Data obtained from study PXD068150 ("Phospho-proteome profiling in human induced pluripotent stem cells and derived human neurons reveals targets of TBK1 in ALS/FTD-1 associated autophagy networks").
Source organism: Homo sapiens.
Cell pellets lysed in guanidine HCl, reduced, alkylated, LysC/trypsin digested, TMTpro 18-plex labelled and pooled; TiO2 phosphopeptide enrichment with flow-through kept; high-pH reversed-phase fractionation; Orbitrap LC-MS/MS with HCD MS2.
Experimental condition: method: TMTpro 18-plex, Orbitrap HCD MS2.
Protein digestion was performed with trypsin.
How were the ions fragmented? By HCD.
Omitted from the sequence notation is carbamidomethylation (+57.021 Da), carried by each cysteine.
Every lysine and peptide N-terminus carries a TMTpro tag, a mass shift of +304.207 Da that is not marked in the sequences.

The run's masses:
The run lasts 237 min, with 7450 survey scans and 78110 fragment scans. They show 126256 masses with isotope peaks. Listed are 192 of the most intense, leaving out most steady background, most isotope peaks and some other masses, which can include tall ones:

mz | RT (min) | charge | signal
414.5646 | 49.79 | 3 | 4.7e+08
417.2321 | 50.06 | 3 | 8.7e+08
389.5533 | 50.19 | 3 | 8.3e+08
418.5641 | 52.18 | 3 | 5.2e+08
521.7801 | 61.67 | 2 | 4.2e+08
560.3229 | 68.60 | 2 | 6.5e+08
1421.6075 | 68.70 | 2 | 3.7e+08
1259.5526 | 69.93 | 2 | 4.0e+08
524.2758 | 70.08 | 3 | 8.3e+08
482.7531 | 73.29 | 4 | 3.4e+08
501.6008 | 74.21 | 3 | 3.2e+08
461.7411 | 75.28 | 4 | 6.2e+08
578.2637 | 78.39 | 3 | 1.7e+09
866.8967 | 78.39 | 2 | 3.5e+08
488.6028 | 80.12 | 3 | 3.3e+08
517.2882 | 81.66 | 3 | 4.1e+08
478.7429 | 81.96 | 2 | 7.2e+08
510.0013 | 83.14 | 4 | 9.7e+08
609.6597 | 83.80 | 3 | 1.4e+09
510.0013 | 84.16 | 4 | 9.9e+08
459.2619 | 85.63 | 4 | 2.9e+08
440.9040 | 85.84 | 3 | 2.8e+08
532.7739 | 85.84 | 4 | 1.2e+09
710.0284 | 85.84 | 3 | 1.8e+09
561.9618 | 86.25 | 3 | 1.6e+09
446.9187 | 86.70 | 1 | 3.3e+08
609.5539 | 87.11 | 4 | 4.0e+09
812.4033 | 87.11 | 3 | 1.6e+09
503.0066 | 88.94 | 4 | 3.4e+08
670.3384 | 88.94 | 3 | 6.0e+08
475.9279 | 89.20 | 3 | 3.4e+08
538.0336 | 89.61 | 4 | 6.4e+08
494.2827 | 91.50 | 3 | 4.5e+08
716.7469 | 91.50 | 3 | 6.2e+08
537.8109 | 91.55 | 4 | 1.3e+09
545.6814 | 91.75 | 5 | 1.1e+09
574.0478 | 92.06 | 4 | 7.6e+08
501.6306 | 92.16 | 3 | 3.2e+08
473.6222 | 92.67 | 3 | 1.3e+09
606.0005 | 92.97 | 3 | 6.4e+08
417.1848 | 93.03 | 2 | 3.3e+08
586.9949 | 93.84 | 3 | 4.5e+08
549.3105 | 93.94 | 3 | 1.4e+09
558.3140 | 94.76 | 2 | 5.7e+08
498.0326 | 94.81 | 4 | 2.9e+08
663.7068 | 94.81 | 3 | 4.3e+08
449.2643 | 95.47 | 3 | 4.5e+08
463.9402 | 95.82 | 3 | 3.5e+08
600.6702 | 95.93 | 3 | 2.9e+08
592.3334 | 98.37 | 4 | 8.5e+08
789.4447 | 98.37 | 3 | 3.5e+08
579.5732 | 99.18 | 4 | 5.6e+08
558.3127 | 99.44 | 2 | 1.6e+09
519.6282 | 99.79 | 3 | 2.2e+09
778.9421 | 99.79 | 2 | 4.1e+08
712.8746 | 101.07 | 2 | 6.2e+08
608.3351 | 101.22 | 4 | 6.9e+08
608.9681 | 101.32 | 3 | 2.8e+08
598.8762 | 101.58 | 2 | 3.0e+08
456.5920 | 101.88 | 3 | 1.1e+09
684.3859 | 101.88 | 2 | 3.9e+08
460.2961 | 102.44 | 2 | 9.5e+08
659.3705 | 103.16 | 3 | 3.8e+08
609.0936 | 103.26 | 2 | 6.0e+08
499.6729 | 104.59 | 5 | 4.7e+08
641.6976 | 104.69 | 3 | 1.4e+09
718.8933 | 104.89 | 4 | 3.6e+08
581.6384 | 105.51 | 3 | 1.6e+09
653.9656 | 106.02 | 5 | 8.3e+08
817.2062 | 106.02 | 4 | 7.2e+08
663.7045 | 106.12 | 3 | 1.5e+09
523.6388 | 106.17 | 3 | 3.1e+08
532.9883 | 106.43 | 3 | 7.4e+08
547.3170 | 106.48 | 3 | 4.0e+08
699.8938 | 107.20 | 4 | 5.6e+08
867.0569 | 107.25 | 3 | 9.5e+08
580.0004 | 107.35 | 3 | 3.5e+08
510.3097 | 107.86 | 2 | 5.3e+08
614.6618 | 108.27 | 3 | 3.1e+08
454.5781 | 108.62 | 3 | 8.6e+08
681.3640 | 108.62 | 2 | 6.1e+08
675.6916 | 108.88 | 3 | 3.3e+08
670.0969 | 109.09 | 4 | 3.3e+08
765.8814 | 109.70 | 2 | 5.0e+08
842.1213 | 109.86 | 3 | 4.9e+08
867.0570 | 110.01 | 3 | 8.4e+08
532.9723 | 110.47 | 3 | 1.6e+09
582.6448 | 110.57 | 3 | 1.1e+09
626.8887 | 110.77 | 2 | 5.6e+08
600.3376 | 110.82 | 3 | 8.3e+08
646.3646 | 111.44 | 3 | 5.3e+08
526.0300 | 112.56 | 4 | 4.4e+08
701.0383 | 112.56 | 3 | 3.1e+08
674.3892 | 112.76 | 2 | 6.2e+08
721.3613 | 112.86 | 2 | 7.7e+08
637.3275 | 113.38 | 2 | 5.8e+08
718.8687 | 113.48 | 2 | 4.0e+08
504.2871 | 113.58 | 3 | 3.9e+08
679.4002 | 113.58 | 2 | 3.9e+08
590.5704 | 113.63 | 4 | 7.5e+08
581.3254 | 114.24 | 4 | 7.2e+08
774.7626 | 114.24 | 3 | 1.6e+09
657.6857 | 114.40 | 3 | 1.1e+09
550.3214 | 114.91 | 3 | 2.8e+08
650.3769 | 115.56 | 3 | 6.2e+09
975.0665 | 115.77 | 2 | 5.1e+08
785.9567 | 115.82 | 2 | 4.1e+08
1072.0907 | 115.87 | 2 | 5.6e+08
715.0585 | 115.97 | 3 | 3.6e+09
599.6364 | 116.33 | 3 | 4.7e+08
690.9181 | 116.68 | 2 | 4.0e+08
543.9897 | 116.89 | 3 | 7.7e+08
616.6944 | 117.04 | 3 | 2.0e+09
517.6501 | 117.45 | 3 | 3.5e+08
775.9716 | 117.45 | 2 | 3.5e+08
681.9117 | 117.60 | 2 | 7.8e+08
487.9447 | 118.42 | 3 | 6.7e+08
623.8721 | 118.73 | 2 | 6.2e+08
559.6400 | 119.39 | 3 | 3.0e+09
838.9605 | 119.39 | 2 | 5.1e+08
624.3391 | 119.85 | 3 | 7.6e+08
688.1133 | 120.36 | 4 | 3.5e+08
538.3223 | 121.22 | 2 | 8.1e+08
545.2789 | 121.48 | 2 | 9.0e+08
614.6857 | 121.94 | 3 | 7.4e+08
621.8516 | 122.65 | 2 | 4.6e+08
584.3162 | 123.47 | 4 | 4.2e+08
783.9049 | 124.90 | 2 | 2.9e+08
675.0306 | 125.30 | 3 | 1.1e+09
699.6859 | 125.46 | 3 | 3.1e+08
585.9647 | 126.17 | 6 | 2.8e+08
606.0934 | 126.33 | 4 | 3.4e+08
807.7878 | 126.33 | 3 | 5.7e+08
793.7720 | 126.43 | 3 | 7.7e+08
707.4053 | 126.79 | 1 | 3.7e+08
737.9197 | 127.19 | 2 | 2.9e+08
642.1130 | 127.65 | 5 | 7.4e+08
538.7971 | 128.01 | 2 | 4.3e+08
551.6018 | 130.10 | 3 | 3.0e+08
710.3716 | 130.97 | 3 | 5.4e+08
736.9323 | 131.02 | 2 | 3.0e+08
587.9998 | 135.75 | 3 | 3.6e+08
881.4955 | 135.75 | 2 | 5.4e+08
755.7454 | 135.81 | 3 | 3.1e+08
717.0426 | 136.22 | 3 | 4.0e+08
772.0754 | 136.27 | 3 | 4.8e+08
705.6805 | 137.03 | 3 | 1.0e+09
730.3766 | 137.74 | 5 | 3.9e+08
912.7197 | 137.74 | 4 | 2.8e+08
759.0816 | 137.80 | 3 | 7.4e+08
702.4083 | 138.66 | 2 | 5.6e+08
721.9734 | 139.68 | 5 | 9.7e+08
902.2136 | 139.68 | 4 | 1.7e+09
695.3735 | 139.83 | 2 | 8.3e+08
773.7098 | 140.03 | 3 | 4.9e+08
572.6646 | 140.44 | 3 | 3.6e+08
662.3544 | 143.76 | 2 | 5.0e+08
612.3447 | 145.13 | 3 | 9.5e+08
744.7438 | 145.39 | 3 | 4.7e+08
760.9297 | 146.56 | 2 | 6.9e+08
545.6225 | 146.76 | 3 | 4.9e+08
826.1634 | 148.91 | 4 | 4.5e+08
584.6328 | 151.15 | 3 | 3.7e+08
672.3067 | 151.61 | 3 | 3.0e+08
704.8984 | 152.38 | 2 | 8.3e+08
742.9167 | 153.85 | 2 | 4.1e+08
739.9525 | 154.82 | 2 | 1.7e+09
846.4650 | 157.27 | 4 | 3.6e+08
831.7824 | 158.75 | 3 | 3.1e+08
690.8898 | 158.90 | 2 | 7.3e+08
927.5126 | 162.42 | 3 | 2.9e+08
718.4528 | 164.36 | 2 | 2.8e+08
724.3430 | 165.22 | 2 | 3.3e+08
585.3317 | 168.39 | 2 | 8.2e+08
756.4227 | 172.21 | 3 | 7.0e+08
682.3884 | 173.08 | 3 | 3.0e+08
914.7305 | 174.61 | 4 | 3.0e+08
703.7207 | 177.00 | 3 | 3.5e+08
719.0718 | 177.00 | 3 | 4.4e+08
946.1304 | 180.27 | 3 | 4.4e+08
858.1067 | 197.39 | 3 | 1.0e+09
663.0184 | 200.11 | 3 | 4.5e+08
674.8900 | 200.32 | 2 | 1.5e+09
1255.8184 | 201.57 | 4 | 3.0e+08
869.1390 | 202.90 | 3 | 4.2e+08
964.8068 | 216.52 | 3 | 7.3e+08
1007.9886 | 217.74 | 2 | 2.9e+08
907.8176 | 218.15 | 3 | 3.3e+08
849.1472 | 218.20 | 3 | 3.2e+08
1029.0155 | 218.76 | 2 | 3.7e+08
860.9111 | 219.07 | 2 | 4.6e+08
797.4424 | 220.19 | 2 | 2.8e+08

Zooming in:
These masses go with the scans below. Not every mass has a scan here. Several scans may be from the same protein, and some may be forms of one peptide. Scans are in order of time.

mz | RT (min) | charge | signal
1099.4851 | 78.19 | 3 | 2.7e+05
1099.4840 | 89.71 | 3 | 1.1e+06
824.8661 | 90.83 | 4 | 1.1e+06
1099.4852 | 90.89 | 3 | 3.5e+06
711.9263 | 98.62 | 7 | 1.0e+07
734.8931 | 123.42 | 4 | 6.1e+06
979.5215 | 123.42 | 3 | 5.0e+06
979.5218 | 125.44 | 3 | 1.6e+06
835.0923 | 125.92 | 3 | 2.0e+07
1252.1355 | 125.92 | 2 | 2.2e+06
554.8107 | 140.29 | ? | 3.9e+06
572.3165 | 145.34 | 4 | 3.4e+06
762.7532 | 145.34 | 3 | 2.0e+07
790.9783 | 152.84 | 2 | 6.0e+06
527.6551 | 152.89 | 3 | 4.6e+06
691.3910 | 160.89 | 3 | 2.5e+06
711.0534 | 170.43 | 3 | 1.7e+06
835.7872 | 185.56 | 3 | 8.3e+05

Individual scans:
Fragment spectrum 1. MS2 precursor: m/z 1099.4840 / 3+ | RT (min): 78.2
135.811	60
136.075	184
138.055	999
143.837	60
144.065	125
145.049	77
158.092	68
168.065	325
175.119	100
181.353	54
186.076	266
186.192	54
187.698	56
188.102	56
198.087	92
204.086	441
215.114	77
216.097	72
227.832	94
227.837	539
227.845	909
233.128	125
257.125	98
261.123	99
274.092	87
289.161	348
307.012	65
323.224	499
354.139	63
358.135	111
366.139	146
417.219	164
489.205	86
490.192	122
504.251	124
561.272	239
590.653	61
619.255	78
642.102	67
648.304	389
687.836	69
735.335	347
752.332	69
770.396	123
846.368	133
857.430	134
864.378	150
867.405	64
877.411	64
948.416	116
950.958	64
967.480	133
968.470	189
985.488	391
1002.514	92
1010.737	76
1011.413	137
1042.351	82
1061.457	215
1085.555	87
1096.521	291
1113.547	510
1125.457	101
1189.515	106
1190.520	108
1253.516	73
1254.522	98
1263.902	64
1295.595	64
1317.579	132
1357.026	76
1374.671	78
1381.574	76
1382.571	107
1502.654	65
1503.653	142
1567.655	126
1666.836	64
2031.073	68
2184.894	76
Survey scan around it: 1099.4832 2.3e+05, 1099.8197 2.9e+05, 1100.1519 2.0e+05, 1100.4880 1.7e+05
Proposed peptide: QSSYSQQPYNN[Deamidated]QGQQQNM[Oxidation]ESSGSQGGR
ID confidence: tentative, 40%
Close rivals: QSSYSQQPYN[Deamidated]NQGQQQNM[Oxidation]ESSGSQGGR (doubtful, 30%); QSSYSQQPYNNQGQ[Deamidated]QQNM[Oxidation]ESSGSQGGR (doubtful, 15%); QSSYSQQPYNNQGQQ[Deamidated]QNM[Oxidation]ESSGSQGGR (doubtful, 5%)
The fragments leave the site open.
Source protein: TATA-binding protein-associated factor 2N (TAF15, Q92804)
Fragment ions, taking the likeliest candidate: Y immonium (136.075), y1-NH3 (158.092), y1 (175.119), y2-NH3 (215.114), y3 (289.161), NN[Deamidated]Q internal (358.135), y4 (417.219), PYNN[Deamidated] internal (490.192), y5 (504.251), y6 (561.272), y7 (648.304), y8 (735.335), b4 (770.396), y9-H2O (846.368), b5 (857.430), y9 (864.378), b6-H2O (967.480), b6-NH3 (968.470), b6 (985.488), y10 (1011.413), y11-CH4SO (1061.457), a7 (1085.555), b7-NH3 (1096.521), b7 (1113.547), y11 (1125.457), y12-CH4SO (1189.515), y12-CH4SO 13C (1190.520), y12 (1253.516), y12 13C (1254.522), y13-CH4SO (1317.579), y13 (1381.574), y13 13C (1382.571), y15-CH4SO (1502.654)

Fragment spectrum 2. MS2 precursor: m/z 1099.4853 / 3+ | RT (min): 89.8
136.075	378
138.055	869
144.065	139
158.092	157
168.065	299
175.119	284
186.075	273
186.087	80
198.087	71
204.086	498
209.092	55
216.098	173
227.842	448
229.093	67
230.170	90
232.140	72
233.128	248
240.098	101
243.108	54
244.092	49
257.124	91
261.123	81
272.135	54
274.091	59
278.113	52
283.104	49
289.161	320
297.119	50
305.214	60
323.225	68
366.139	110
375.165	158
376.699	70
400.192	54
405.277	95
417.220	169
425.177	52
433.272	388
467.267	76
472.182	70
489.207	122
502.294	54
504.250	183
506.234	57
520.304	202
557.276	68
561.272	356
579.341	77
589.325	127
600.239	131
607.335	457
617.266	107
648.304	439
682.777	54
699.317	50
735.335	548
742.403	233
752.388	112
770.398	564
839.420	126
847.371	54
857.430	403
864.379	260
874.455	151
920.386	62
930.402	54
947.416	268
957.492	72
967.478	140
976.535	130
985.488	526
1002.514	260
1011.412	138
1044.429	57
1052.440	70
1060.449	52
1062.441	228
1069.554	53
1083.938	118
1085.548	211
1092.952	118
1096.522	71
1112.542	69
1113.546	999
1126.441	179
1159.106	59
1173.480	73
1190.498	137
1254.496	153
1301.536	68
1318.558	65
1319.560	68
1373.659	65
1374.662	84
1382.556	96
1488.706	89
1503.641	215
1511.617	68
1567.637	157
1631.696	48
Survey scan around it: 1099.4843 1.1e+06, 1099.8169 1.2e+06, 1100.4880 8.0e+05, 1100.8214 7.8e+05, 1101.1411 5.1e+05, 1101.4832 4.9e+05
Proposed peptide: QSSYSQQPYNNQGQQQN[Deamidated]M[Oxidation]ESSGSQGGR
ID confidence: confident, 99%
Source protein: TATA-binding protein-associated factor 2N (TAF15, Q92804)
Fragment ions: Y immonium (136.075), y1-NH3 (158.092), y1 (175.119), QG internal (186.087), SQ-H2O internal (198.087), SQ internal (216.098), NN internal (229.093), y2 (232.140), PY-CO internal (233.128), NQ internal (243.108), QN[Deamidated] internal (244.092), QQ internal (257.124), PY internal (261.123), y3-NH3 (272.135), YN internal (278.113), y3 (289.161), intact tag (305.214), PYN internal (375.165), y4-NH3 (400.192), a1 (405.277), y4 (417.220), b1 (433.272), PYNN internal (489.207), b2-H2O (502.294), y5 (504.250), b2 (520.304), y6 (561.272), a3 (579.341), b3-H2O (589.325), b3 (607.335), PYNNQ internal (617.266), y7 (648.304), y13-H2O 2+ (682.777), y8 (735.335), a4 (742.403), b4-H2O (752.388), b4 (770.398), b5-H2O (839.420), b5 (857.430), y9 (864.379), y10-CH4SO (947.416), a6 (957.492), b6-H2O (967.478), b6 (985.488), y10 (1011.412), y11-CH4SO (1062.441), y20-NH3 2+ (1083.938), a7 (1085.548), b7-NH3 (1096.522), b7 (1113.546), y11 (1126.441), y12-CH4SO (1190.498), y12 (1254.496), y13-CH4SO (1318.558), y13-CH4SO 13C (1319.560), b9 (1373.659), b9 13C (1374.662), y13 (1382.556), y15-CH4SO (1503.641), y15 (1567.637), y16-CH4SO (1631.696)

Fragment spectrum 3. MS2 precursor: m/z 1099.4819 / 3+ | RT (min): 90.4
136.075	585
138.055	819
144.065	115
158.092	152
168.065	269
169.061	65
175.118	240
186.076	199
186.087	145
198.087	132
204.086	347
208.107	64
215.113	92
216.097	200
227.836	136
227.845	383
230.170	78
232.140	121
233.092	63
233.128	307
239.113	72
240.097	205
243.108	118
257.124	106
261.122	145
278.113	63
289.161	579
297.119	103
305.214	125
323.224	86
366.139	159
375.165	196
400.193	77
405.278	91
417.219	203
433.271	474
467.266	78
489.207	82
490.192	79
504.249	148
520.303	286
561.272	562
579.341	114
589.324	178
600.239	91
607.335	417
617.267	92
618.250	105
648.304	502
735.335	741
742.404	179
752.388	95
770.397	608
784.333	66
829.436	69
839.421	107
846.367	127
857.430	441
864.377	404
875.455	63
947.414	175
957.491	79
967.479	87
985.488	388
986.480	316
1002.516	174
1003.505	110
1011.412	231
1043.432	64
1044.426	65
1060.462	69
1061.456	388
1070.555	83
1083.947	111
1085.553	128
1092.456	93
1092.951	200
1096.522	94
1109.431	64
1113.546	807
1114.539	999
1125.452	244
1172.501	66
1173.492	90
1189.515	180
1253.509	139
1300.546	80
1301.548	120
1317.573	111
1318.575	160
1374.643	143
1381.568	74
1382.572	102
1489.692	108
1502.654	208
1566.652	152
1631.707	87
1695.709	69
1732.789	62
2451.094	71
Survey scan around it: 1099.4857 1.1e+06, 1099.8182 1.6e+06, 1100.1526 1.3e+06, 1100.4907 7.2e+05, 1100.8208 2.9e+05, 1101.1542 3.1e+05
Proposed peptide: QSSYSQQPYNN[Deamidated]QGQQQNM[Oxidation]ESSGSQGGR
ID confidence: tentative, 40%
Close rivals: QSSYSQQPYN[Deamidated]NQGQQQNM[Oxidation]ESSGSQGGR (doubtful, 35%); QSSYSQQ[Deamidated]PYNNQGQQQNM[Oxidation]ESSGSQGGR (doubtful, 10%); QSSYSQQPYNNQ[Deamidated]GQQQNM[Oxidation]ESSGSQGGR (doubtful, 5%)
The fragments leave the site open.
Source protein: TATA-binding protein-associated factor 2N (TAF15, Q92804)
Fragment ions, taking the likeliest candidate: Y immonium (136.075), y1-NH3 (158.092), y1 (175.118), QG internal (186.087), SQ-H2O internal (198.087), y2-NH3 (215.113), SQ internal (216.097), y2 (232.140), PY-CO internal (233.128), QN internal (243.108), QQ internal (257.124), PY internal (261.122), YN internal (278.113), y3 (289.161), intact tag (305.214), PYN internal (375.165), y4-NH3 (400.193), a1 (405.278), y4 (417.219), b1 (433.271), PYNN[Deamidated] internal (490.192), y5 (504.249), b2 (520.303), y6 (561.272), a3 (579.341), b3-H2O (589.324), b3 (607.335), y12-H2O 2+ (618.250), y7 (648.304), y8 (735.335), a4 (742.404), b4-H2O (752.388), b4 (770.397), a5 (829.436), b5-H2O (839.421), y9-H2O (846.367), b5 (857.430), y9 (864.377), y10-CH4SO (947.414), a6 (957.491), b6-H2O (967.479), b6 (985.488), y10 (1011.412), y11-CH4SO (1061.456), a7 (1085.553), y20 2+ (1092.456), y20 2+ 13C (1092.951), b7-NH3 (1096.522), b7 (1113.546), y11 (1125.452), y12-CH4SO (1189.515), y12 (1253.509), y13-CH4SO (1317.573), y13-CH4SO 13C (1318.575), y13 (1381.568), y13 13C (1382.572), y15-CH4SO (1502.654), y15 (1566.652)

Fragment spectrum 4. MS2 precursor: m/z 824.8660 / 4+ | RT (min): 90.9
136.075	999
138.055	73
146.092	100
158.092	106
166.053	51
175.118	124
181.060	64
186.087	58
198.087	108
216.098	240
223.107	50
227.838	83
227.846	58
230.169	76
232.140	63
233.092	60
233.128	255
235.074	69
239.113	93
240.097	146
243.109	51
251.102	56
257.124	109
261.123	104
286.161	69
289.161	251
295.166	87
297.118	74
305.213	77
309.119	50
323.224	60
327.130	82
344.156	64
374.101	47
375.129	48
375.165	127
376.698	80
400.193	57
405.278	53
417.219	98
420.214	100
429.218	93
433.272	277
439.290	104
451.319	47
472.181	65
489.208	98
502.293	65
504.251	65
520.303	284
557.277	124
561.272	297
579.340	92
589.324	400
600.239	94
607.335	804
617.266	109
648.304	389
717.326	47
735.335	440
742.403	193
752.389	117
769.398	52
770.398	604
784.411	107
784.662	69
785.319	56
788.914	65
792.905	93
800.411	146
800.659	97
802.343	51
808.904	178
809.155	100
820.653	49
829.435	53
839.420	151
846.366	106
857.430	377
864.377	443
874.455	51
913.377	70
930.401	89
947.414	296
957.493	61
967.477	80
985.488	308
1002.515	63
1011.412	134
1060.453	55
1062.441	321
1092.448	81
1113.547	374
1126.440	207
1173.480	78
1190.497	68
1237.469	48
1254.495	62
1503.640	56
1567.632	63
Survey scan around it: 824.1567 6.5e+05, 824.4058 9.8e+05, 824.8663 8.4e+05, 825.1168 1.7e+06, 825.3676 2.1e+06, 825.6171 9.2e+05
The same neutral mass as scan 2, at another charge. The peaks in common include that scan's y6, y7, y8, y9, y10, y11, y12 and y15.
Proposed peptide: QSSYSQQPYNNQGQQQN[Deamidated]M[Oxidation]ESSGSQGGR
ID confidence: confident, 99%
Source protein: TATA-binding protein-associated factor 2N (TAF15, Q92804)
Fragment ions: Y immonium (136.075), y1-NH3 (158.092), y1 (175.118), QG internal (186.087), SQ-H2O internal (198.087), SQ internal (216.098), SY-CO internal (223.107), y2 (232.140), SY-H2O internal (233.092), PY-CO internal (233.128), NQ internal (243.109), SY internal (251.102), QQ internal (257.124), PY internal (261.123), y3 (289.161), intact tag (305.213), SQQ internal (344.156), PYN internal (375.165), y4-NH3 (400.193), a1 (405.278), y4 (417.219), b1 (433.272), PYNN internal (489.208), b2-H2O (502.293), y5 (504.251), b2 (520.303), y6 (561.272), a3 (579.340), b3-H2O (589.324), b3 (607.335), PYNNQ internal (617.266), y7 (648.304), y8-H2O (717.326), y8 (735.335), a4 (742.403), b4-H2O (752.389), b4 (770.398), a5 (829.435), b5-H2O (839.420), y9-H2O (846.366), b5 (857.430), y9 (864.377), y10-CH4SO (947.414), a6 (957.493), b6-H2O (967.477), b6 (985.488), y10 (1011.412), y20-CH4SO 2+ (1060.453), y11-CH4SO (1062.441), y20 2+ (1092.448), b7 (1113.547), y11 (1126.440), y12-CH4SO (1190.497), y12-NH3 (1237.469), y12 (1254.495), y15-CH4SO (1503.640), y15 (1567.632)

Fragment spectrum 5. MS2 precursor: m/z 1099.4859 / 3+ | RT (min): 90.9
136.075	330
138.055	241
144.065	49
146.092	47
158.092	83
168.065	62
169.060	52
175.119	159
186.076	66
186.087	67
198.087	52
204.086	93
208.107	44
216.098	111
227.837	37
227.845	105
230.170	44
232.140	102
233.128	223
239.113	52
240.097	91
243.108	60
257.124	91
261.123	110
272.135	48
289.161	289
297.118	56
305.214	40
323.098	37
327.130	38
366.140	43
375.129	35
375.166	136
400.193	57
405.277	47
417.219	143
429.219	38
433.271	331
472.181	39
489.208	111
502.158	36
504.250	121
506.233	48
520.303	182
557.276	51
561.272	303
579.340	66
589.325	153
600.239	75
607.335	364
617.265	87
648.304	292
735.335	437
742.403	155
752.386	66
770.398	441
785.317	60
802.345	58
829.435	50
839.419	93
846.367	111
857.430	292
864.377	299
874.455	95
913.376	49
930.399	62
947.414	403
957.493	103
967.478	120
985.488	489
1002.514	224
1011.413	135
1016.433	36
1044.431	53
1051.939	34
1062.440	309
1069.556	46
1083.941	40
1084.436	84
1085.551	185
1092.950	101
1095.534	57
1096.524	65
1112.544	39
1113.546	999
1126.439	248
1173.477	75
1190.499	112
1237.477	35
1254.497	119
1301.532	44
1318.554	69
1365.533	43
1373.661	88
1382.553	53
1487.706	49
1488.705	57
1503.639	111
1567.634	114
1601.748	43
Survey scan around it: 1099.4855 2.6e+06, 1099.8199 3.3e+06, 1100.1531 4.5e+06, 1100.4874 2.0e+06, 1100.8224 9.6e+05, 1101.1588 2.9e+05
Same neutral mass as scan 4, at another charge and at about the same time. Shared peaks include that scan's y6, y7, y8, y9, y10, y11, y12 and y15.
Proposed peptide: QSSYSQQPYNNQGQQQN[Deamidated]M[Oxidation]ESSGSQGGR
ID confidence: confident, 99%
Source protein: TATA-binding protein-associated factor 2N (TAF15, Q92804)
Fragment ions: Y immonium (136.075), y1-NH3 (158.092), y1 (175.119), QG internal (186.087), SQ-H2O internal (198.087), SQ internal (216.098), y2 (232.140), PY-CO internal (233.128), NQ internal (243.108), QQ internal (257.124), PY internal (261.123), y3-NH3 (272.135), y3 (289.161), intact tag (305.214), PYN internal (375.166), y4-NH3 (400.193), a1 (405.277), y4 (417.219), b1 (433.271), PYNN internal (489.208), y5 (504.250), b2 (520.303), y6 (561.272), a3 (579.340), b3-H2O (589.325), b3 (607.335), PYNNQ internal (617.265), y7 (648.304), y8 (735.335), a4 (742.403), b4-H2O (752.386), b4 (770.398), a5 (829.435), b5-H2O (839.419), y9-H2O (846.367), b5 (857.430), y9 (864.377), y10-CH4SO (947.414), a6 (957.493), b6-H2O (967.478), b6 (985.488), y10 (1011.413), y11-CH4SO (1062.440), y20-NH3 2+ (1083.941), y20-NH3 2+ 13C (1084.436), a7 (1085.551), b7-H2O (1095.534), b7-NH3 (1096.524), b7 (1113.546), y11 (1126.439), y12-CH4SO (1190.499), y12-NH3 (1237.477), y12 (1254.497), y13-CH4SO (1318.554), y13-NH3 (1365.533), b9 (1373.661), y13 (1382.553), b10 (1487.706), b10 13C (1488.705), y15-CH4SO (1503.639), y15 (1567.634), b11 (1601.748)

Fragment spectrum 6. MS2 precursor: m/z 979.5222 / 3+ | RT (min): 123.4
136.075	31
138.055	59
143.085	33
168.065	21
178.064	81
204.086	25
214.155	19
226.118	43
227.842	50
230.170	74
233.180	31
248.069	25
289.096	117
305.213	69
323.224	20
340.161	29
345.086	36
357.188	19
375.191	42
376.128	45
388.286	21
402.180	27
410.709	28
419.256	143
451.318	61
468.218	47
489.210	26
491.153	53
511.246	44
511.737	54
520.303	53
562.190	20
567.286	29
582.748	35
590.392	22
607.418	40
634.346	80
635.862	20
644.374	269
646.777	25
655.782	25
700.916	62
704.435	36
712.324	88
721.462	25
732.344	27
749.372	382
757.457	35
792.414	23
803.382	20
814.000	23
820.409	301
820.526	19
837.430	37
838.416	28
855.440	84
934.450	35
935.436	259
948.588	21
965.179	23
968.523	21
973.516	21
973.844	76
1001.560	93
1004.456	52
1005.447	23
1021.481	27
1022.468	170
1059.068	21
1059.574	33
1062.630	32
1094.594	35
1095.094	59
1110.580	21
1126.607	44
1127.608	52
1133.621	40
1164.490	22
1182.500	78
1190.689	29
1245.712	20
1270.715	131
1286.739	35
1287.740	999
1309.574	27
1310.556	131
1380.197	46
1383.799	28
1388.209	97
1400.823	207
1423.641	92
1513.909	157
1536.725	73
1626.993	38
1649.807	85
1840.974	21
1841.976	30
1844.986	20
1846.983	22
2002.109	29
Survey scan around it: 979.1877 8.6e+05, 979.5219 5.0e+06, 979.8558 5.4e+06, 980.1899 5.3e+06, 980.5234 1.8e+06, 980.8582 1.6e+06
Proposed peptide: NTNDAN[Deamidated]SCQIIIPQNQVNRK
ID confidence: confident, 99%
Source protein: Rab GDP dissociation inhibitor beta (GDI2, P50395) (or a close relative)
Fragment ions: PQ internal (226.118), SC internal (248.069), CQ internal (289.096), intact tag (305.213), PQN internal (340.161), SCQ internal (376.128), CQI internal (402.180), b1 (419.256), y1 (451.318), PQNQ internal (468.218), SCQI internal (489.210), N[Deamidated]SCQ internal (491.153), b2 (520.303), PQNQV internal (567.286), y2-NH3 (590.392), y2 (607.418), b3 (634.346), y8-NH3 2+ (635.862), y8 2+ (644.374), y9 2+ (700.916), y3-NH3 (704.435), y3 (721.462), b4-NH3 (732.344), b4 (749.372), y10 2+ (757.457), a5 (792.414), b5-NH3 (803.382), y11 2+ (814.000), b5 (820.409), y4 (820.526), b6 (935.436), y5 (948.588), parent-H2O 3+ (973.516), parent-NH3 3+ (973.844), y14 2+ (1001.560), b7-H2O (1004.456), b7-NH3 (1005.447), b7 (1022.468), y15 2+ (1059.068), y15 2+ 13C (1059.574), y6 (1062.630), y16 2+ (1094.594), y16 2+ 13C (1095.094), b8-H2O (1164.490), b8 (1182.500), y7 (1190.689), y8-NH3 (1270.715), y8 (1287.740), b9 (1310.556), y9-NH3 (1383.799), y9 (1400.823), b10 (1423.641), y10 (1513.909), b11 (1536.725), y11 (1626.993), b12 (1649.807), y14 (2002.109)

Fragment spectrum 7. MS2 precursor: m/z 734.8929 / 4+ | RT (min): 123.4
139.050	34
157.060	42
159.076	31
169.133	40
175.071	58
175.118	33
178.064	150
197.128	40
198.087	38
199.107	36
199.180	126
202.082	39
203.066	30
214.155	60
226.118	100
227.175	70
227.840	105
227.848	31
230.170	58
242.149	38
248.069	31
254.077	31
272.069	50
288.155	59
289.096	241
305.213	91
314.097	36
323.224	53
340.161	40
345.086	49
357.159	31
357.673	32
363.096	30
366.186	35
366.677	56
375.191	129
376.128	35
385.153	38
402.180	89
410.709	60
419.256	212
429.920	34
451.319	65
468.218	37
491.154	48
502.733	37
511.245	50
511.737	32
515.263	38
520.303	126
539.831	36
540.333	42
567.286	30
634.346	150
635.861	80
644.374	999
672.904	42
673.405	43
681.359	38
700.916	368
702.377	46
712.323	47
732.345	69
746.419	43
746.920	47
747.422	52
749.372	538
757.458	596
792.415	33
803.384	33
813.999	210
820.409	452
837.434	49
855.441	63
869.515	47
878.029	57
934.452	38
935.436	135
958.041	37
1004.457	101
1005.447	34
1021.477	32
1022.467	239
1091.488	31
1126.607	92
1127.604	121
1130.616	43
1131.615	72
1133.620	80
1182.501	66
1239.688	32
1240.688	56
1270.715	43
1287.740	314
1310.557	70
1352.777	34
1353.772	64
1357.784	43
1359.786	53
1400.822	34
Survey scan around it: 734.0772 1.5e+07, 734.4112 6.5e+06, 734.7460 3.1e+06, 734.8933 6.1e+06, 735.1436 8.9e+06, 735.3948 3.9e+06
Same neutral mass as scan 6, at another charge and at about the same time. Shared peaks include that scan's b9, y1, y8, y8 2+, y9, y9 2+, y10 2+ and y11 2+.
Proposed peptide: NTNDAN[Deamidated]SCQIIIPQNQVNRK
ID confidence: confident, 98%
Source protein: Rab GDP dissociation inhibitor beta (GDI2, P50395) (or a close relative)
Fragment ions: N[Deamidated]S-CO internal (175.071), II-CO internal (199.180), N[Deamidated]S internal (203.066), QI-CO internal (214.155), PQ internal (226.118), II internal (227.175), QI internal (242.149), SC internal (248.069), CQ internal (289.096), intact tag (305.213), PQN internal (340.161), N[Deamidated]SC-H2O internal (345.086), N[Deamidated]SC internal (363.096), SCQ internal (376.128), CQI internal (402.180), b1 (419.256), y8 3+ (429.920), y1 (451.319), PQNQ internal (468.218), N[Deamidated]SCQ internal (491.154), CQII internal (515.263), b2 (520.303), PQNQV internal (567.286), b3 (634.346), y8-NH3 2+ (635.861), y8 2+ (644.374), y9 2+ (700.916), b4-NH3 (732.345), b4 (749.372), y10 2+ (757.458), a5 (792.415), b5-NH3 (803.384), y11 2+ (813.999), b5 (820.409), y12-NH3 2+ (869.515), y12 2+ (878.029), b6 (935.436), y13 2+ (958.041), b7-H2O (1004.457), b7-NH3 (1005.447), b7 (1022.467), b8 (1182.501), y8-NH3 (1270.715), y8 (1287.740), b9 (1310.557), y9 (1400.822)

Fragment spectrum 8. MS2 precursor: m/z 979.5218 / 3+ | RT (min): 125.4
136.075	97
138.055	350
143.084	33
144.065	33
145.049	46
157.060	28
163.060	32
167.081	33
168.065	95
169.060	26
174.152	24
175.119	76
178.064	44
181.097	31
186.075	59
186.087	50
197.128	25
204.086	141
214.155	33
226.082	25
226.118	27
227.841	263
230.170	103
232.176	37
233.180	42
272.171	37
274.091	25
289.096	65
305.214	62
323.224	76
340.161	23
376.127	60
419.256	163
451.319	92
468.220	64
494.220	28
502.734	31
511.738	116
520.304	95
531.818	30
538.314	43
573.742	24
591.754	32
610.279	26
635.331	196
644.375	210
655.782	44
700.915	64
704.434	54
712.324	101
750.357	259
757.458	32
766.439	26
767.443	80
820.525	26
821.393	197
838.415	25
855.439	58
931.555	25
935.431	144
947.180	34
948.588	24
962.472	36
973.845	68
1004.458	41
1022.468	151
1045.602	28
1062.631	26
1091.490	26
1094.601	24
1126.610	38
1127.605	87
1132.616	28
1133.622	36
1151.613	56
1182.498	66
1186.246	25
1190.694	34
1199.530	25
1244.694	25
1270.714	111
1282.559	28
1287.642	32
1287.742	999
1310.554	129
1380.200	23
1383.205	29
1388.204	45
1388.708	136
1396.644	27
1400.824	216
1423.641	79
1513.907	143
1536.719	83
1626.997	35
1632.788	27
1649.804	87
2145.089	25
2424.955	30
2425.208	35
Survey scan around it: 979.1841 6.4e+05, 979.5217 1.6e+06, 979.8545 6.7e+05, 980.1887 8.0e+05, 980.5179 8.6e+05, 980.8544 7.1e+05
The same neutral mass as scan 7, in a different charge state, but 2 min later. A modification may sit on another residue here, which would move the fragments between the two sites. Recurring here: scan 7's b8, b9, y1, y8, y8 2+, y9, y9 2+ and y10 2+.
Proposed peptide: NTN[Deamidated]DANSCQIIIPQNQVNRK
ID confidence: confident, 99%
Source protein: Rab GDP dissociation inhibitor beta (GDI2, P50395) (or a close relative)
Fragment ions: AN internal (186.087), PQ internal (226.118), CQ internal (289.096), intact tag (305.214), PQN internal (340.161), SCQ internal (376.127), b1 (419.256), y1 (451.319), PQNQ internal (468.220), b2 (520.304), y6 2+ (531.818), b3 (635.331), y8 2+ (644.375), y9 2+ (700.915), y3-NH3 (704.434), b4 (750.357), y10 2+ (757.458), y4 (820.525), b5 (821.393), y5-NH3 (931.555), b6 (935.431), y5 (948.588), parent-NH3 3+ (973.845), b7-H2O (1004.458), b7 (1022.468), y6-NH3 (1045.602), y6 (1062.631), y17 2+ (1151.613), b8 (1182.498), y7 (1190.694), y8-NH3 (1270.714), a9 (1282.559), y8 (1287.742), b9 (1310.554), y9 (1400.824), b10 (1423.641), y10 (1513.907), b11 (1536.719), y11 (1626.997), b12-NH3 (1632.788), b12 (1649.804)

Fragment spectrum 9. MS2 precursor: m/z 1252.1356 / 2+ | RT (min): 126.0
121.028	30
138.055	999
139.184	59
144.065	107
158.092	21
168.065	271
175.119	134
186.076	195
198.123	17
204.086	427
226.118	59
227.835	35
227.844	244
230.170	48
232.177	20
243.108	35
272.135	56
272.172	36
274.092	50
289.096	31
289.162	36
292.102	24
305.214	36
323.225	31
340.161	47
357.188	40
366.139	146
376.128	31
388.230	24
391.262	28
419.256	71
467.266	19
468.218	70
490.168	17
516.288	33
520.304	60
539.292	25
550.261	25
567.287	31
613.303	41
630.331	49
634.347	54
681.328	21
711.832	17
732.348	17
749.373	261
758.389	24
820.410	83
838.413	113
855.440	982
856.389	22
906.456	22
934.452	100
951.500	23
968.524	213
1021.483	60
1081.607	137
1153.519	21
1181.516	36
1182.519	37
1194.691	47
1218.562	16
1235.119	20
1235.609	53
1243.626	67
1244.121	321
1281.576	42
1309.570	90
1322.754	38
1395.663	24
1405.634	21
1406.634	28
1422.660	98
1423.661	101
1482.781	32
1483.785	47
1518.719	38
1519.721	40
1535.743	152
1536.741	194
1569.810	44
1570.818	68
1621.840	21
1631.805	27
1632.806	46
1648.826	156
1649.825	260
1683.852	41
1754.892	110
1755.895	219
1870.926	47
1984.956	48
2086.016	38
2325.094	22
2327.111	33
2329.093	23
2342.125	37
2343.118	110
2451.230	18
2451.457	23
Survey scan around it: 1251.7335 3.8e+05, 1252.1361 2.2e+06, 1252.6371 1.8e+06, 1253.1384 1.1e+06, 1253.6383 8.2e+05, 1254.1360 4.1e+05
Relative to scan 7, this peptide measures about 433.29 Da lighter. The peaks in common include scan 7's b1, b2, b3, b4 and b5.
Proposed peptide: NTNDANSCQIIIPQNQVNR
ID confidence: confident, 99%
Source protein: Rab GDP dissociation inhibitor beta (GDI2, P50395) (or a close relative)
Fragment ions: y1-NH3 (158.092), y1 (175.119), PQ-CO internal (198.123), PQ internal (226.118), QN internal (243.108), y2-NH3 (272.135), CQ internal (289.096), y2 (289.162), intact tag (305.214), PQN internal (340.161), SCQ internal (376.128), y3 (388.230), a1 (391.262), b1 (419.256), PQNQ internal (468.218), NSCQ internal (490.168), y4 (516.288), b2 (520.304), PQNQV internal (567.287), y5-NH3 (613.303), y5 (630.331), b3 (634.347), PQNQVN internal (681.328), b4-NH3 (732.348), b4 (749.373), y6 (758.389), b5 (820.410), y7-NH3 (838.413), y7 (855.440), a6 (906.456), b6 (934.452), y8-NH3 (951.500), y8 (968.524), b7 (1021.483), y9 (1081.607), a8 (1153.519), b8 (1181.516), b8 13C (1182.519), y10 (1194.691), parent-NH3 2+ (1243.626), a9 (1281.576), b9 (1309.570), y11 (1322.754), b10-NH3 (1405.634), b10-NH3 13C (1406.634), b10 (1422.660), b10 13C (1423.661), y12 (1482.781), y12 13C (1483.785), b11-NH3 (1518.719), b11-NH3 13C (1519.721), b11 (1535.743), b11 13C (1536.741), y13 (1569.810), y13 13C (1570.818), b12-NH3 (1631.805), b12-NH3 13C (1632.806), b12 (1648.826), b12 13C (1649.825), y14 (1683.852), y15 (1754.892), y15 13C (1755.895)

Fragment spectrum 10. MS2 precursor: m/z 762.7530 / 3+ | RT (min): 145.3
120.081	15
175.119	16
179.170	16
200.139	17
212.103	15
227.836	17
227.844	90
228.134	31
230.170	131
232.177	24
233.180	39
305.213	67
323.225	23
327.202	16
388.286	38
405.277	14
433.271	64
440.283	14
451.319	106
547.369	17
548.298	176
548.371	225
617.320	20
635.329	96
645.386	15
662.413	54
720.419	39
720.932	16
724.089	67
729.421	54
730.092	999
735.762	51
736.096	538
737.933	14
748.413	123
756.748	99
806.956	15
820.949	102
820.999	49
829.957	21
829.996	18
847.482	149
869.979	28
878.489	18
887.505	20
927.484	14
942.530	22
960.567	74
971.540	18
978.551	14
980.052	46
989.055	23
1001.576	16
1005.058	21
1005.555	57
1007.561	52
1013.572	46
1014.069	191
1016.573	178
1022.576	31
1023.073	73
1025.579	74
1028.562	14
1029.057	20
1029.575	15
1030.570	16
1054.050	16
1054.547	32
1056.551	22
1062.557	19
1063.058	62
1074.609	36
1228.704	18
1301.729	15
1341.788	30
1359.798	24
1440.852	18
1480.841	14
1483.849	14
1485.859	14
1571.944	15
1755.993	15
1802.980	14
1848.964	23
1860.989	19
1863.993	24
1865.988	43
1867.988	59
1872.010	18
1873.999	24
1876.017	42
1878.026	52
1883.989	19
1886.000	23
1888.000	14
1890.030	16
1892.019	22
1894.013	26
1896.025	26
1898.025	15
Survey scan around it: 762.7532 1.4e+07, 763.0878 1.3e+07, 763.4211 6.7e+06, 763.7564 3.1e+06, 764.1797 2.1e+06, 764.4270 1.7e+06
Proposed peptide: QDSLVINLNRS[Phospho]NPK
ID confidence: confident, 99%
Source protein: FACT complex subunit SPT16 (SUPT16H, Q9Y5B9)
Fragment ions: IN-CO internal (200.139), NP internal (212.103), IN internal (228.134), intact tag (305.213), VIN internal (327.202), a1 (405.277), b1 (433.271), LVIN internal (440.283), y1 (451.319), b2 (548.298), y2 (548.371), b3-H2O (617.320), b3 (635.329), y3-NH3 (645.386), y3 (662.413), b10-H2O 2+ (720.419), y10-H3PO4 2+ (720.932), b10 2+ (729.421), parent-H3PO4 3+ (730.092), b4 (748.413), parent-H2O 3+ (756.748), b12-H3PO4 2+ (820.949), b5 (847.482), y12 2+ (869.979), y13 2+ (927.484), b6 (960.567), y6-H3PO4 (1001.576), b7 (1074.609), y8-H3PO4 (1228.704), b9 (1301.729), y9-H3PO4 (1341.788), y10-H3PO4 (1440.852), y13-H3PO4 (1755.993)

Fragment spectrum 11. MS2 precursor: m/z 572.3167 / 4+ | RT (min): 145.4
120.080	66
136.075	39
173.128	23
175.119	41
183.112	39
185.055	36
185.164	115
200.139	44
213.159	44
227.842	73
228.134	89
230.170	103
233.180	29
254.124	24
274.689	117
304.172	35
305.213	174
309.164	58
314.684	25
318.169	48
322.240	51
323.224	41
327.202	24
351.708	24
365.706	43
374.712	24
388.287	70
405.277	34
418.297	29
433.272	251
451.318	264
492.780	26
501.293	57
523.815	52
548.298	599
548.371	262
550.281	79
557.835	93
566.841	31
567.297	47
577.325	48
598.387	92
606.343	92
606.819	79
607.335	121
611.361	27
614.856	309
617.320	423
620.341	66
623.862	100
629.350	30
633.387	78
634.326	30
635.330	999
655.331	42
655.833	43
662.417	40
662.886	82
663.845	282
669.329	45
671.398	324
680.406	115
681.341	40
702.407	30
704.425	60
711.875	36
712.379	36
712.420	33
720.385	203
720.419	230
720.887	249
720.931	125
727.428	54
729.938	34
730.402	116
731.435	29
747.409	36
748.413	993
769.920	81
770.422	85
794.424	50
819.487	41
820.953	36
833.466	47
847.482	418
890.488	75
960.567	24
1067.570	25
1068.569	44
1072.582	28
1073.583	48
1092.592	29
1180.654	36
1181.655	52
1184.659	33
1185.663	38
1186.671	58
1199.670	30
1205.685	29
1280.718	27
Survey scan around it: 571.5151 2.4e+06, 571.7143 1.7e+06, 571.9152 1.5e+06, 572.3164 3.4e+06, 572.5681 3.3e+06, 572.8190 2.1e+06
The same neutral mass as scan 10, at another charge and at about the same time. Shared peaks include that scan's b2, b3, b4, b5, b6, y1, y2 and y3.
Proposed peptide: QDSLVINLNRS[Phospho]NPK
ID confidence: confident, 99%
Source protein: FACT complex subunit SPT16 (SUPT16H, Q9Y5B9)
Fragment ions: LV-CO internal (185.164), IN-CO internal (200.139), LV internal (213.159), IN internal (228.134), y2 2+ (274.689), intact tag (305.213), VIN internal (327.202), a1 (405.277), b1 (433.272), y1 (451.318), y6-H3PO4 2+ (501.293), b2 (548.298), y2 (548.371), y6 2+ (550.281), y7-H3PO4 2+ (557.835), y7 2+ (606.819), a3 (607.335), y8-H3PO4 2+ (614.856), b3-H2O (617.320), b3 (635.330), y8-NH3 2+ (655.331), y8-NH3 2+ 13C (655.833), y3 (662.417), y8 2+ (663.845), y9-H3PO4 2+ (671.398), y9-NH3 2+ (711.875), y9-NH3 2+ 13C (712.379), y9 2+ (720.385), b10-H2O 2+ (720.419), y9 2+ 13C (720.887), y10-H3PO4 2+ (720.931), b4-H2O (730.402), y4-H3PO4 (731.435), b4 (748.413), y10 2+ (769.920), y10 2+ 13C (770.422), a5 (819.487), b12-H3PO4 2+ (820.953), b5 (847.482), b6 (960.567)

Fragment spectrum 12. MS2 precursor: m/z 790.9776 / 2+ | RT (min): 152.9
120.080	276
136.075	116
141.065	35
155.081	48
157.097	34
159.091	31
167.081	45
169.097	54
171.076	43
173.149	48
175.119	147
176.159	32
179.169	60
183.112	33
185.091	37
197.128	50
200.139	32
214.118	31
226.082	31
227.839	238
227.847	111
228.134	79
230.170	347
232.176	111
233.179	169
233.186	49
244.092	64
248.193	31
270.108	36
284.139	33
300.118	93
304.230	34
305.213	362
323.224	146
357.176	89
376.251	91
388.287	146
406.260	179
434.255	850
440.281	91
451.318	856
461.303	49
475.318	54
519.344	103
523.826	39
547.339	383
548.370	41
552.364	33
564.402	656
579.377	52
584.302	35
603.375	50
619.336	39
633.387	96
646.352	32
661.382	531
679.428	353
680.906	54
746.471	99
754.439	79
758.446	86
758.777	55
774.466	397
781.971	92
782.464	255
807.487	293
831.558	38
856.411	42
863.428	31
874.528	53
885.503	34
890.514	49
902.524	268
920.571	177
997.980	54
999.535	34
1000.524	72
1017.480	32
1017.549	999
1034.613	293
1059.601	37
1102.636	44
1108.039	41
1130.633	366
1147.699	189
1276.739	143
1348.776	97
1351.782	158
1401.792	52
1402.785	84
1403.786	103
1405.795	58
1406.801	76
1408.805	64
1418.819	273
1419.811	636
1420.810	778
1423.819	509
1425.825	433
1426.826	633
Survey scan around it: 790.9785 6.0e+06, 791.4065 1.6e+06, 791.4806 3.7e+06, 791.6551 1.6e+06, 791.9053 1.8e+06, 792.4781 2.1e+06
Proposed peptide: EINLQDIK
ID confidence: confident, 99%
Source protein: Exocyst complex component 4 (EXOC4, Q96A65)
Fragment ions: IN-CO internal (200.139), IN internal (228.134), QD internal (244.092), intact tag (305.213), LQD internal (357.176), a1 (406.260), b1 (434.255), y1 (451.318), a2 (519.344), b2 (547.339), y2 (564.402), a3 (633.387), b3 (661.382), y3 (679.428), a4 (746.471), b4 (774.466), parent-H2O 2+ (781.971), parent-NH3 2+ (782.464), y4 (807.487), a5 (874.528), b5-NH3 (885.503), b5 (902.524), y5 (920.571), b6-H2O (999.535), b6-NH3 (1000.524), b6 (1017.549), y6 (1034.613), a7 (1102.636), b7 (1130.633), y7 (1147.699)

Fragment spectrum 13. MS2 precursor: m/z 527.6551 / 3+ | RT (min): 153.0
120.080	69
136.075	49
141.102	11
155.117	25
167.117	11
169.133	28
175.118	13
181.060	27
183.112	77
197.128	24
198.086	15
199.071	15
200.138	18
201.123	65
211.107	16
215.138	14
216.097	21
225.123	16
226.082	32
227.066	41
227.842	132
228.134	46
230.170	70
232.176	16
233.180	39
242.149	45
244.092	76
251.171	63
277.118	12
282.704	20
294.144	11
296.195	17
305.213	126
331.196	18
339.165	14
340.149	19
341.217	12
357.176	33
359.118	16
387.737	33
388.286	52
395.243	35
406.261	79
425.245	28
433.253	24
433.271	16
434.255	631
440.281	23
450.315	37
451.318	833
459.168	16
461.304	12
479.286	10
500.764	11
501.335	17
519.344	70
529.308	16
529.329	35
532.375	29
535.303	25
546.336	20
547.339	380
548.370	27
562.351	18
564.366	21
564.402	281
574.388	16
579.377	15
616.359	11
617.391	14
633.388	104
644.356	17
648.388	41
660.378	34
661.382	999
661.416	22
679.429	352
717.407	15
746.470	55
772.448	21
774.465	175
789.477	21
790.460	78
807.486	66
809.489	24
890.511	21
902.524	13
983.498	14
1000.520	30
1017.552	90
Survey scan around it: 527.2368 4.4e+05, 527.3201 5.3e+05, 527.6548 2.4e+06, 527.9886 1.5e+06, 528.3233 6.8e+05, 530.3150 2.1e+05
The same neutral mass as scan 12, at another charge and at about the same time. Shared peaks include scan 12's b3, b4, b5, b6, y1, y2, y3 and y4.
Proposed peptide: EINLQDIK
ID confidence: confident, 99%
Source protein: Exocyst complex component 4 (EXOC4, Q96A65)
Fragment ions: IN-CO internal (200.138), QD-CO internal (216.097), IN internal (228.134), LQ internal (242.149), QD internal (244.092), y2 2+ (282.704), intact tag (305.213), INL internal (341.217), LQD internal (357.176), y4-H2O 2+ (395.243), a1 (406.261), b1 (434.255), y1 (451.318), a2 (519.344), b2-H2O (529.329), b2 (547.339), y2 (564.402), a3 (633.388), b3-NH3 (644.356), b3 (661.382), y3-H2O (661.416), y3 (679.429), a4 (746.470), b4 (774.465), y4-H2O (789.477), y4-NH3 (790.460), y4 (807.486), b5 (902.524), b6-NH3 (1000.520), b6 (1017.552)

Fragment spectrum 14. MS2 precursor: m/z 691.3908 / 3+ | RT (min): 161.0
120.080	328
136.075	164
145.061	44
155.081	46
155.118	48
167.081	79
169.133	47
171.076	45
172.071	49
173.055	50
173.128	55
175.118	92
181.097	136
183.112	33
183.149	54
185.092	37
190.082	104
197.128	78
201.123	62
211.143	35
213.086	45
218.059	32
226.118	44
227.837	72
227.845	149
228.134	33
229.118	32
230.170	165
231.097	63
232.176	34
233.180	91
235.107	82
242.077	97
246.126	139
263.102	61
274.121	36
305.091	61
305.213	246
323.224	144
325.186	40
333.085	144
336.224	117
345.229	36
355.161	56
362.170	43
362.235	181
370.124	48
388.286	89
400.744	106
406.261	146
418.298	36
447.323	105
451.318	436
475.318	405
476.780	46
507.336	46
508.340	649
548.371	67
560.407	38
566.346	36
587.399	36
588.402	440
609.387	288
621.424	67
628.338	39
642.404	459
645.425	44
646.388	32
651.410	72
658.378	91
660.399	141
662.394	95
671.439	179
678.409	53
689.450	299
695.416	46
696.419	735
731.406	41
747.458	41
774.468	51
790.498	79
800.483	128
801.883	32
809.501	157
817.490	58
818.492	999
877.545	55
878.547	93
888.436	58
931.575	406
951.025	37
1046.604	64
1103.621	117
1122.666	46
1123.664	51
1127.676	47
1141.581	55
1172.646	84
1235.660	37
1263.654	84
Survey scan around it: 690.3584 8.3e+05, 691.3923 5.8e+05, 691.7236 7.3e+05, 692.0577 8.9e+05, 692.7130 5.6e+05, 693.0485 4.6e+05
Proposed peptide: GIITEIN[Deamidated]GCISTGK
ID confidence: confident, 99%
Source protein: Serine/threonine-protein kinase RIO1 (RIOK1, Q9BRS2)
Fragment ions: N[Deamidated]G-CO internal (145.061), N[Deamidated]G internal (173.055), IS-CO internal (173.128), IS-H2O internal (183.112), IS internal (201.123), TE-H2O internal (213.086), GC internal (218.059), IN[Deamidated] internal (229.118), TE internal (231.097), CI-CO internal (246.126), CI internal (274.121), intact tag (305.213), N[Deamidated]GC internal (333.085), b1 (362.235), a2 (447.323), y1 (451.318), b2 (475.318), y2 (508.340), a3 (560.407), b3 (588.402), y3 (609.387), b4-H2O (671.439), y4-H2O (678.409), b4 (689.450), y4 (696.419), a5 (790.498), b5-H2O (800.483), y5 (809.501), b5 (818.492), b6 (931.575), b7 (1046.604), b8 (1103.621), y8 (1141.581), a9 (1235.660), b9 (1263.654)

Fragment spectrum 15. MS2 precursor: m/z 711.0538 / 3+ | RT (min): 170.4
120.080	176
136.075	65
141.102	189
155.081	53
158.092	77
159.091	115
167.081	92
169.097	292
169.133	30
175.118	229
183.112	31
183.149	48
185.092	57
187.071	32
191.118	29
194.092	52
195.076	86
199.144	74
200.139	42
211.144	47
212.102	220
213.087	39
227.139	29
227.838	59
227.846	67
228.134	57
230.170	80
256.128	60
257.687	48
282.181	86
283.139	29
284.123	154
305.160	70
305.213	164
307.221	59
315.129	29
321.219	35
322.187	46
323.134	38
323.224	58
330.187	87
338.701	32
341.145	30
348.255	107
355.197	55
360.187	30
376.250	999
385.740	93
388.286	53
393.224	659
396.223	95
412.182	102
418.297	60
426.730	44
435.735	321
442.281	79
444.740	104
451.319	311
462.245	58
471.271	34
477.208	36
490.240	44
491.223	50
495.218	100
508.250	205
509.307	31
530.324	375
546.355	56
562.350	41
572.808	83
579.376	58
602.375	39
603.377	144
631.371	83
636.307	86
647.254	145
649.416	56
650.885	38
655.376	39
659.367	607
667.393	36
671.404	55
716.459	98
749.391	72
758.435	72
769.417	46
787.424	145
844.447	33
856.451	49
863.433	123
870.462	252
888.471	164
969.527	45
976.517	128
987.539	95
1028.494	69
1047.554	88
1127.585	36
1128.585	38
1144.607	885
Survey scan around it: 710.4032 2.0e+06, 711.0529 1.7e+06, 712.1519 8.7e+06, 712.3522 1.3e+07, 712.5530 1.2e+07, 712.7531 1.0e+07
Proposed peptide: APGEQTVPALNLQN[Deamidated]AFR
ID confidence: confident, 99%
Source protein: FACT complex subunit SPT16 (SUPT16H, Q9Y5B9)
Fragment ions: F immonium (120.080), PA-CO internal (141.102), PG internal (155.081), y1-NH3 (158.092), PA internal (169.097), y1 (175.118), GE internal (187.071), LN-CO internal (200.139), LN internal (228.134), PAL internal (282.181), PGE internal (284.123), y2-NH3 (305.160), intact tag (305.213), GEQ internal (315.129), y2 (322.187), a1 (348.255), b1 (376.250), y3 (393.224), PALN internal (396.223), PGEQ internal (412.182), y4-H2O (490.240), y4-NH3 (491.223), y4 (508.250), PALNL internal (509.307), b3 (530.324), y10 2+ (572.808), a4 (631.371), y5 (636.307), b4 (659.367), y6 (749.391), b5-H2O (769.417), b5 (787.424), y7 (863.433), b6-H2O (870.462), b6 (888.471), b7-H2O (969.527), y8 (976.517), b7 (987.539), y9 (1047.554), y10-NH3 (1127.585), y10-NH3 13C (1128.585), y10 (1144.607)

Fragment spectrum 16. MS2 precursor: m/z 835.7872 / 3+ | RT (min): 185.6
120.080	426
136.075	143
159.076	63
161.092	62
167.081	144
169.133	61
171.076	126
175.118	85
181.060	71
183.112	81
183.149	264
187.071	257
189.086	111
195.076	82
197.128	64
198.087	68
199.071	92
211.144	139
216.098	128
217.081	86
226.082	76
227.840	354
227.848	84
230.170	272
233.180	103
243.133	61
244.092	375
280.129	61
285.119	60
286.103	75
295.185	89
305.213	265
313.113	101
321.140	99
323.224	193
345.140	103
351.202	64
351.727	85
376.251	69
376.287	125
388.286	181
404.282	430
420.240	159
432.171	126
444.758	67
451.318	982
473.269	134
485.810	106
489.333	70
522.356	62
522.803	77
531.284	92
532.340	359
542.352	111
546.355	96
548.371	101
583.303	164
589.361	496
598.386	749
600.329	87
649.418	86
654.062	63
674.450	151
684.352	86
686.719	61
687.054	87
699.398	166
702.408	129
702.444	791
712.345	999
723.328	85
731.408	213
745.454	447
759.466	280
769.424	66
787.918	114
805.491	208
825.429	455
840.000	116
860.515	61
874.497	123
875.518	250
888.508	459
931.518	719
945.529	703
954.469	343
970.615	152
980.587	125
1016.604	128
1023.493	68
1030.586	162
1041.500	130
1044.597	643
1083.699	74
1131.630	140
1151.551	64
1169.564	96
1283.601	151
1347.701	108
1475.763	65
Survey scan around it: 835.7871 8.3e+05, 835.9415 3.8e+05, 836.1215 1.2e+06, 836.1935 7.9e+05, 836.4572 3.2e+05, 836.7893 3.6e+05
Proposed peptide: VQGLGEGVSTDQVGEFFK
ID confidence: confident, 99%
Source protein: TATA-binding protein-associated factor 2N (TAF15, Q92804)
Fragment ions: F immonium (120.080), GE-CO internal (159.076), ST-CO internal (161.092), ST-H2O internal (171.076), GE internal (187.071), ST internal (189.086), TD-H2O internal (199.071), DQ-CO internal (216.098), TD internal (217.081), DQ internal (244.092), intact tag (305.213), TDQ internal (345.140), a1 (376.287), b1 (404.282), STDQ internal (432.171), y1 (451.318), b2 (532.340), b3 (589.361), y2 (598.386), a4 (674.450), b4 (702.444), y3 (745.454), b5 (759.466), a6 (860.515), y4 (874.497), b6 (888.508), y5 (931.518), b7 (945.529), a8 (1016.604), y6 (1030.586), b8 (1044.597), b9 (1131.630), b11 (1347.701), b12 (1475.763)

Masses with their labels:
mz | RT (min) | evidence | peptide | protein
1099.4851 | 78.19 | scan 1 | QSSYSQQPYNN[Deamidated]QGQQQNM[Oxidation]ESSGSQGGR (site uncertain) | TAF15
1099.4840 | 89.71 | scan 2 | QSSYSQQPYNNQGQQQN[Deamidated]M[Oxidation]ESSGSQGGR | TAF15
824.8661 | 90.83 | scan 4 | QSSYSQQPYNNQGQQQN[Deamidated]M[Oxidation]ESSGSQGGR | TAF15
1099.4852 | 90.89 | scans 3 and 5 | QSSYSQQPYNNQGQQQN[Deamidated]M[Oxidation]ESSGSQGGR | TAF15
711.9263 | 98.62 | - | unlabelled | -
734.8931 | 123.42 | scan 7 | NTNDAN[Deamidated]SCQIIIPQNQVNRK | GDI2 (or a close relative)
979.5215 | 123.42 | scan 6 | NTNDAN[Deamidated]SCQIIIPQNQVNRK | GDI2 (or a close relative)
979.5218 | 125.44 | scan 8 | NTN[Deamidated]DANSCQIIIPQNQVNRK | GDI2 (or a close relative)
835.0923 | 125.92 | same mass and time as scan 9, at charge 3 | NTNDANSCQIIIPQNQVNR | GDI2 (or a close relative)
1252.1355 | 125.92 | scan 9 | NTNDANSCQIIIPQNQVNR | GDI2 (or a close relative)
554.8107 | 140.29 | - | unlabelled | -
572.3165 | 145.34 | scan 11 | QDSLVINLNRS[Phospho]NPK | SUPT16H
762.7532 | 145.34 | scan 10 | QDSLVINLNRS[Phospho]NPK | SUPT16H
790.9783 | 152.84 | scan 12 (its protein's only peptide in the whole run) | EINLQDIK | EXOC4 (rests on one peptide)
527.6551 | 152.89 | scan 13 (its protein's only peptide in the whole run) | EINLQDIK | EXOC4 (rests on one peptide)
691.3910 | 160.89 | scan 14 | GIITEIN[Deamidated]GCISTGK | RIOK1
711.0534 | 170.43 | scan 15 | APGEQTVPALNLQN[Deamidated]AFR | SUPT16H
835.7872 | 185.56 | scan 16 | VQGLGEGVSTDQVGEFFK | TAF15

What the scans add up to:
- Scans 1, 2, 3, 4, 5 and 16: 2 peptides of TATA-binding protein-associated factor 2N (TAF15, Q92804). These scans cover residues 75-101 and 238-255 of its 592 residues.
- Scans 6, 7, 8 and 9: 2 peptides of Rab GDP dissociation inhibitor beta (GDI2, P50395). These scans cover residues 310-329 of its 445 residues. Each could also come from a close relative.
- Scans 10, 11 and 15: 2 peptides of FACT complex subunit SPT16 (SUPT16H, Q9Y5B9). These scans cover residues 607-623 and 648-661 of its 1047 residues.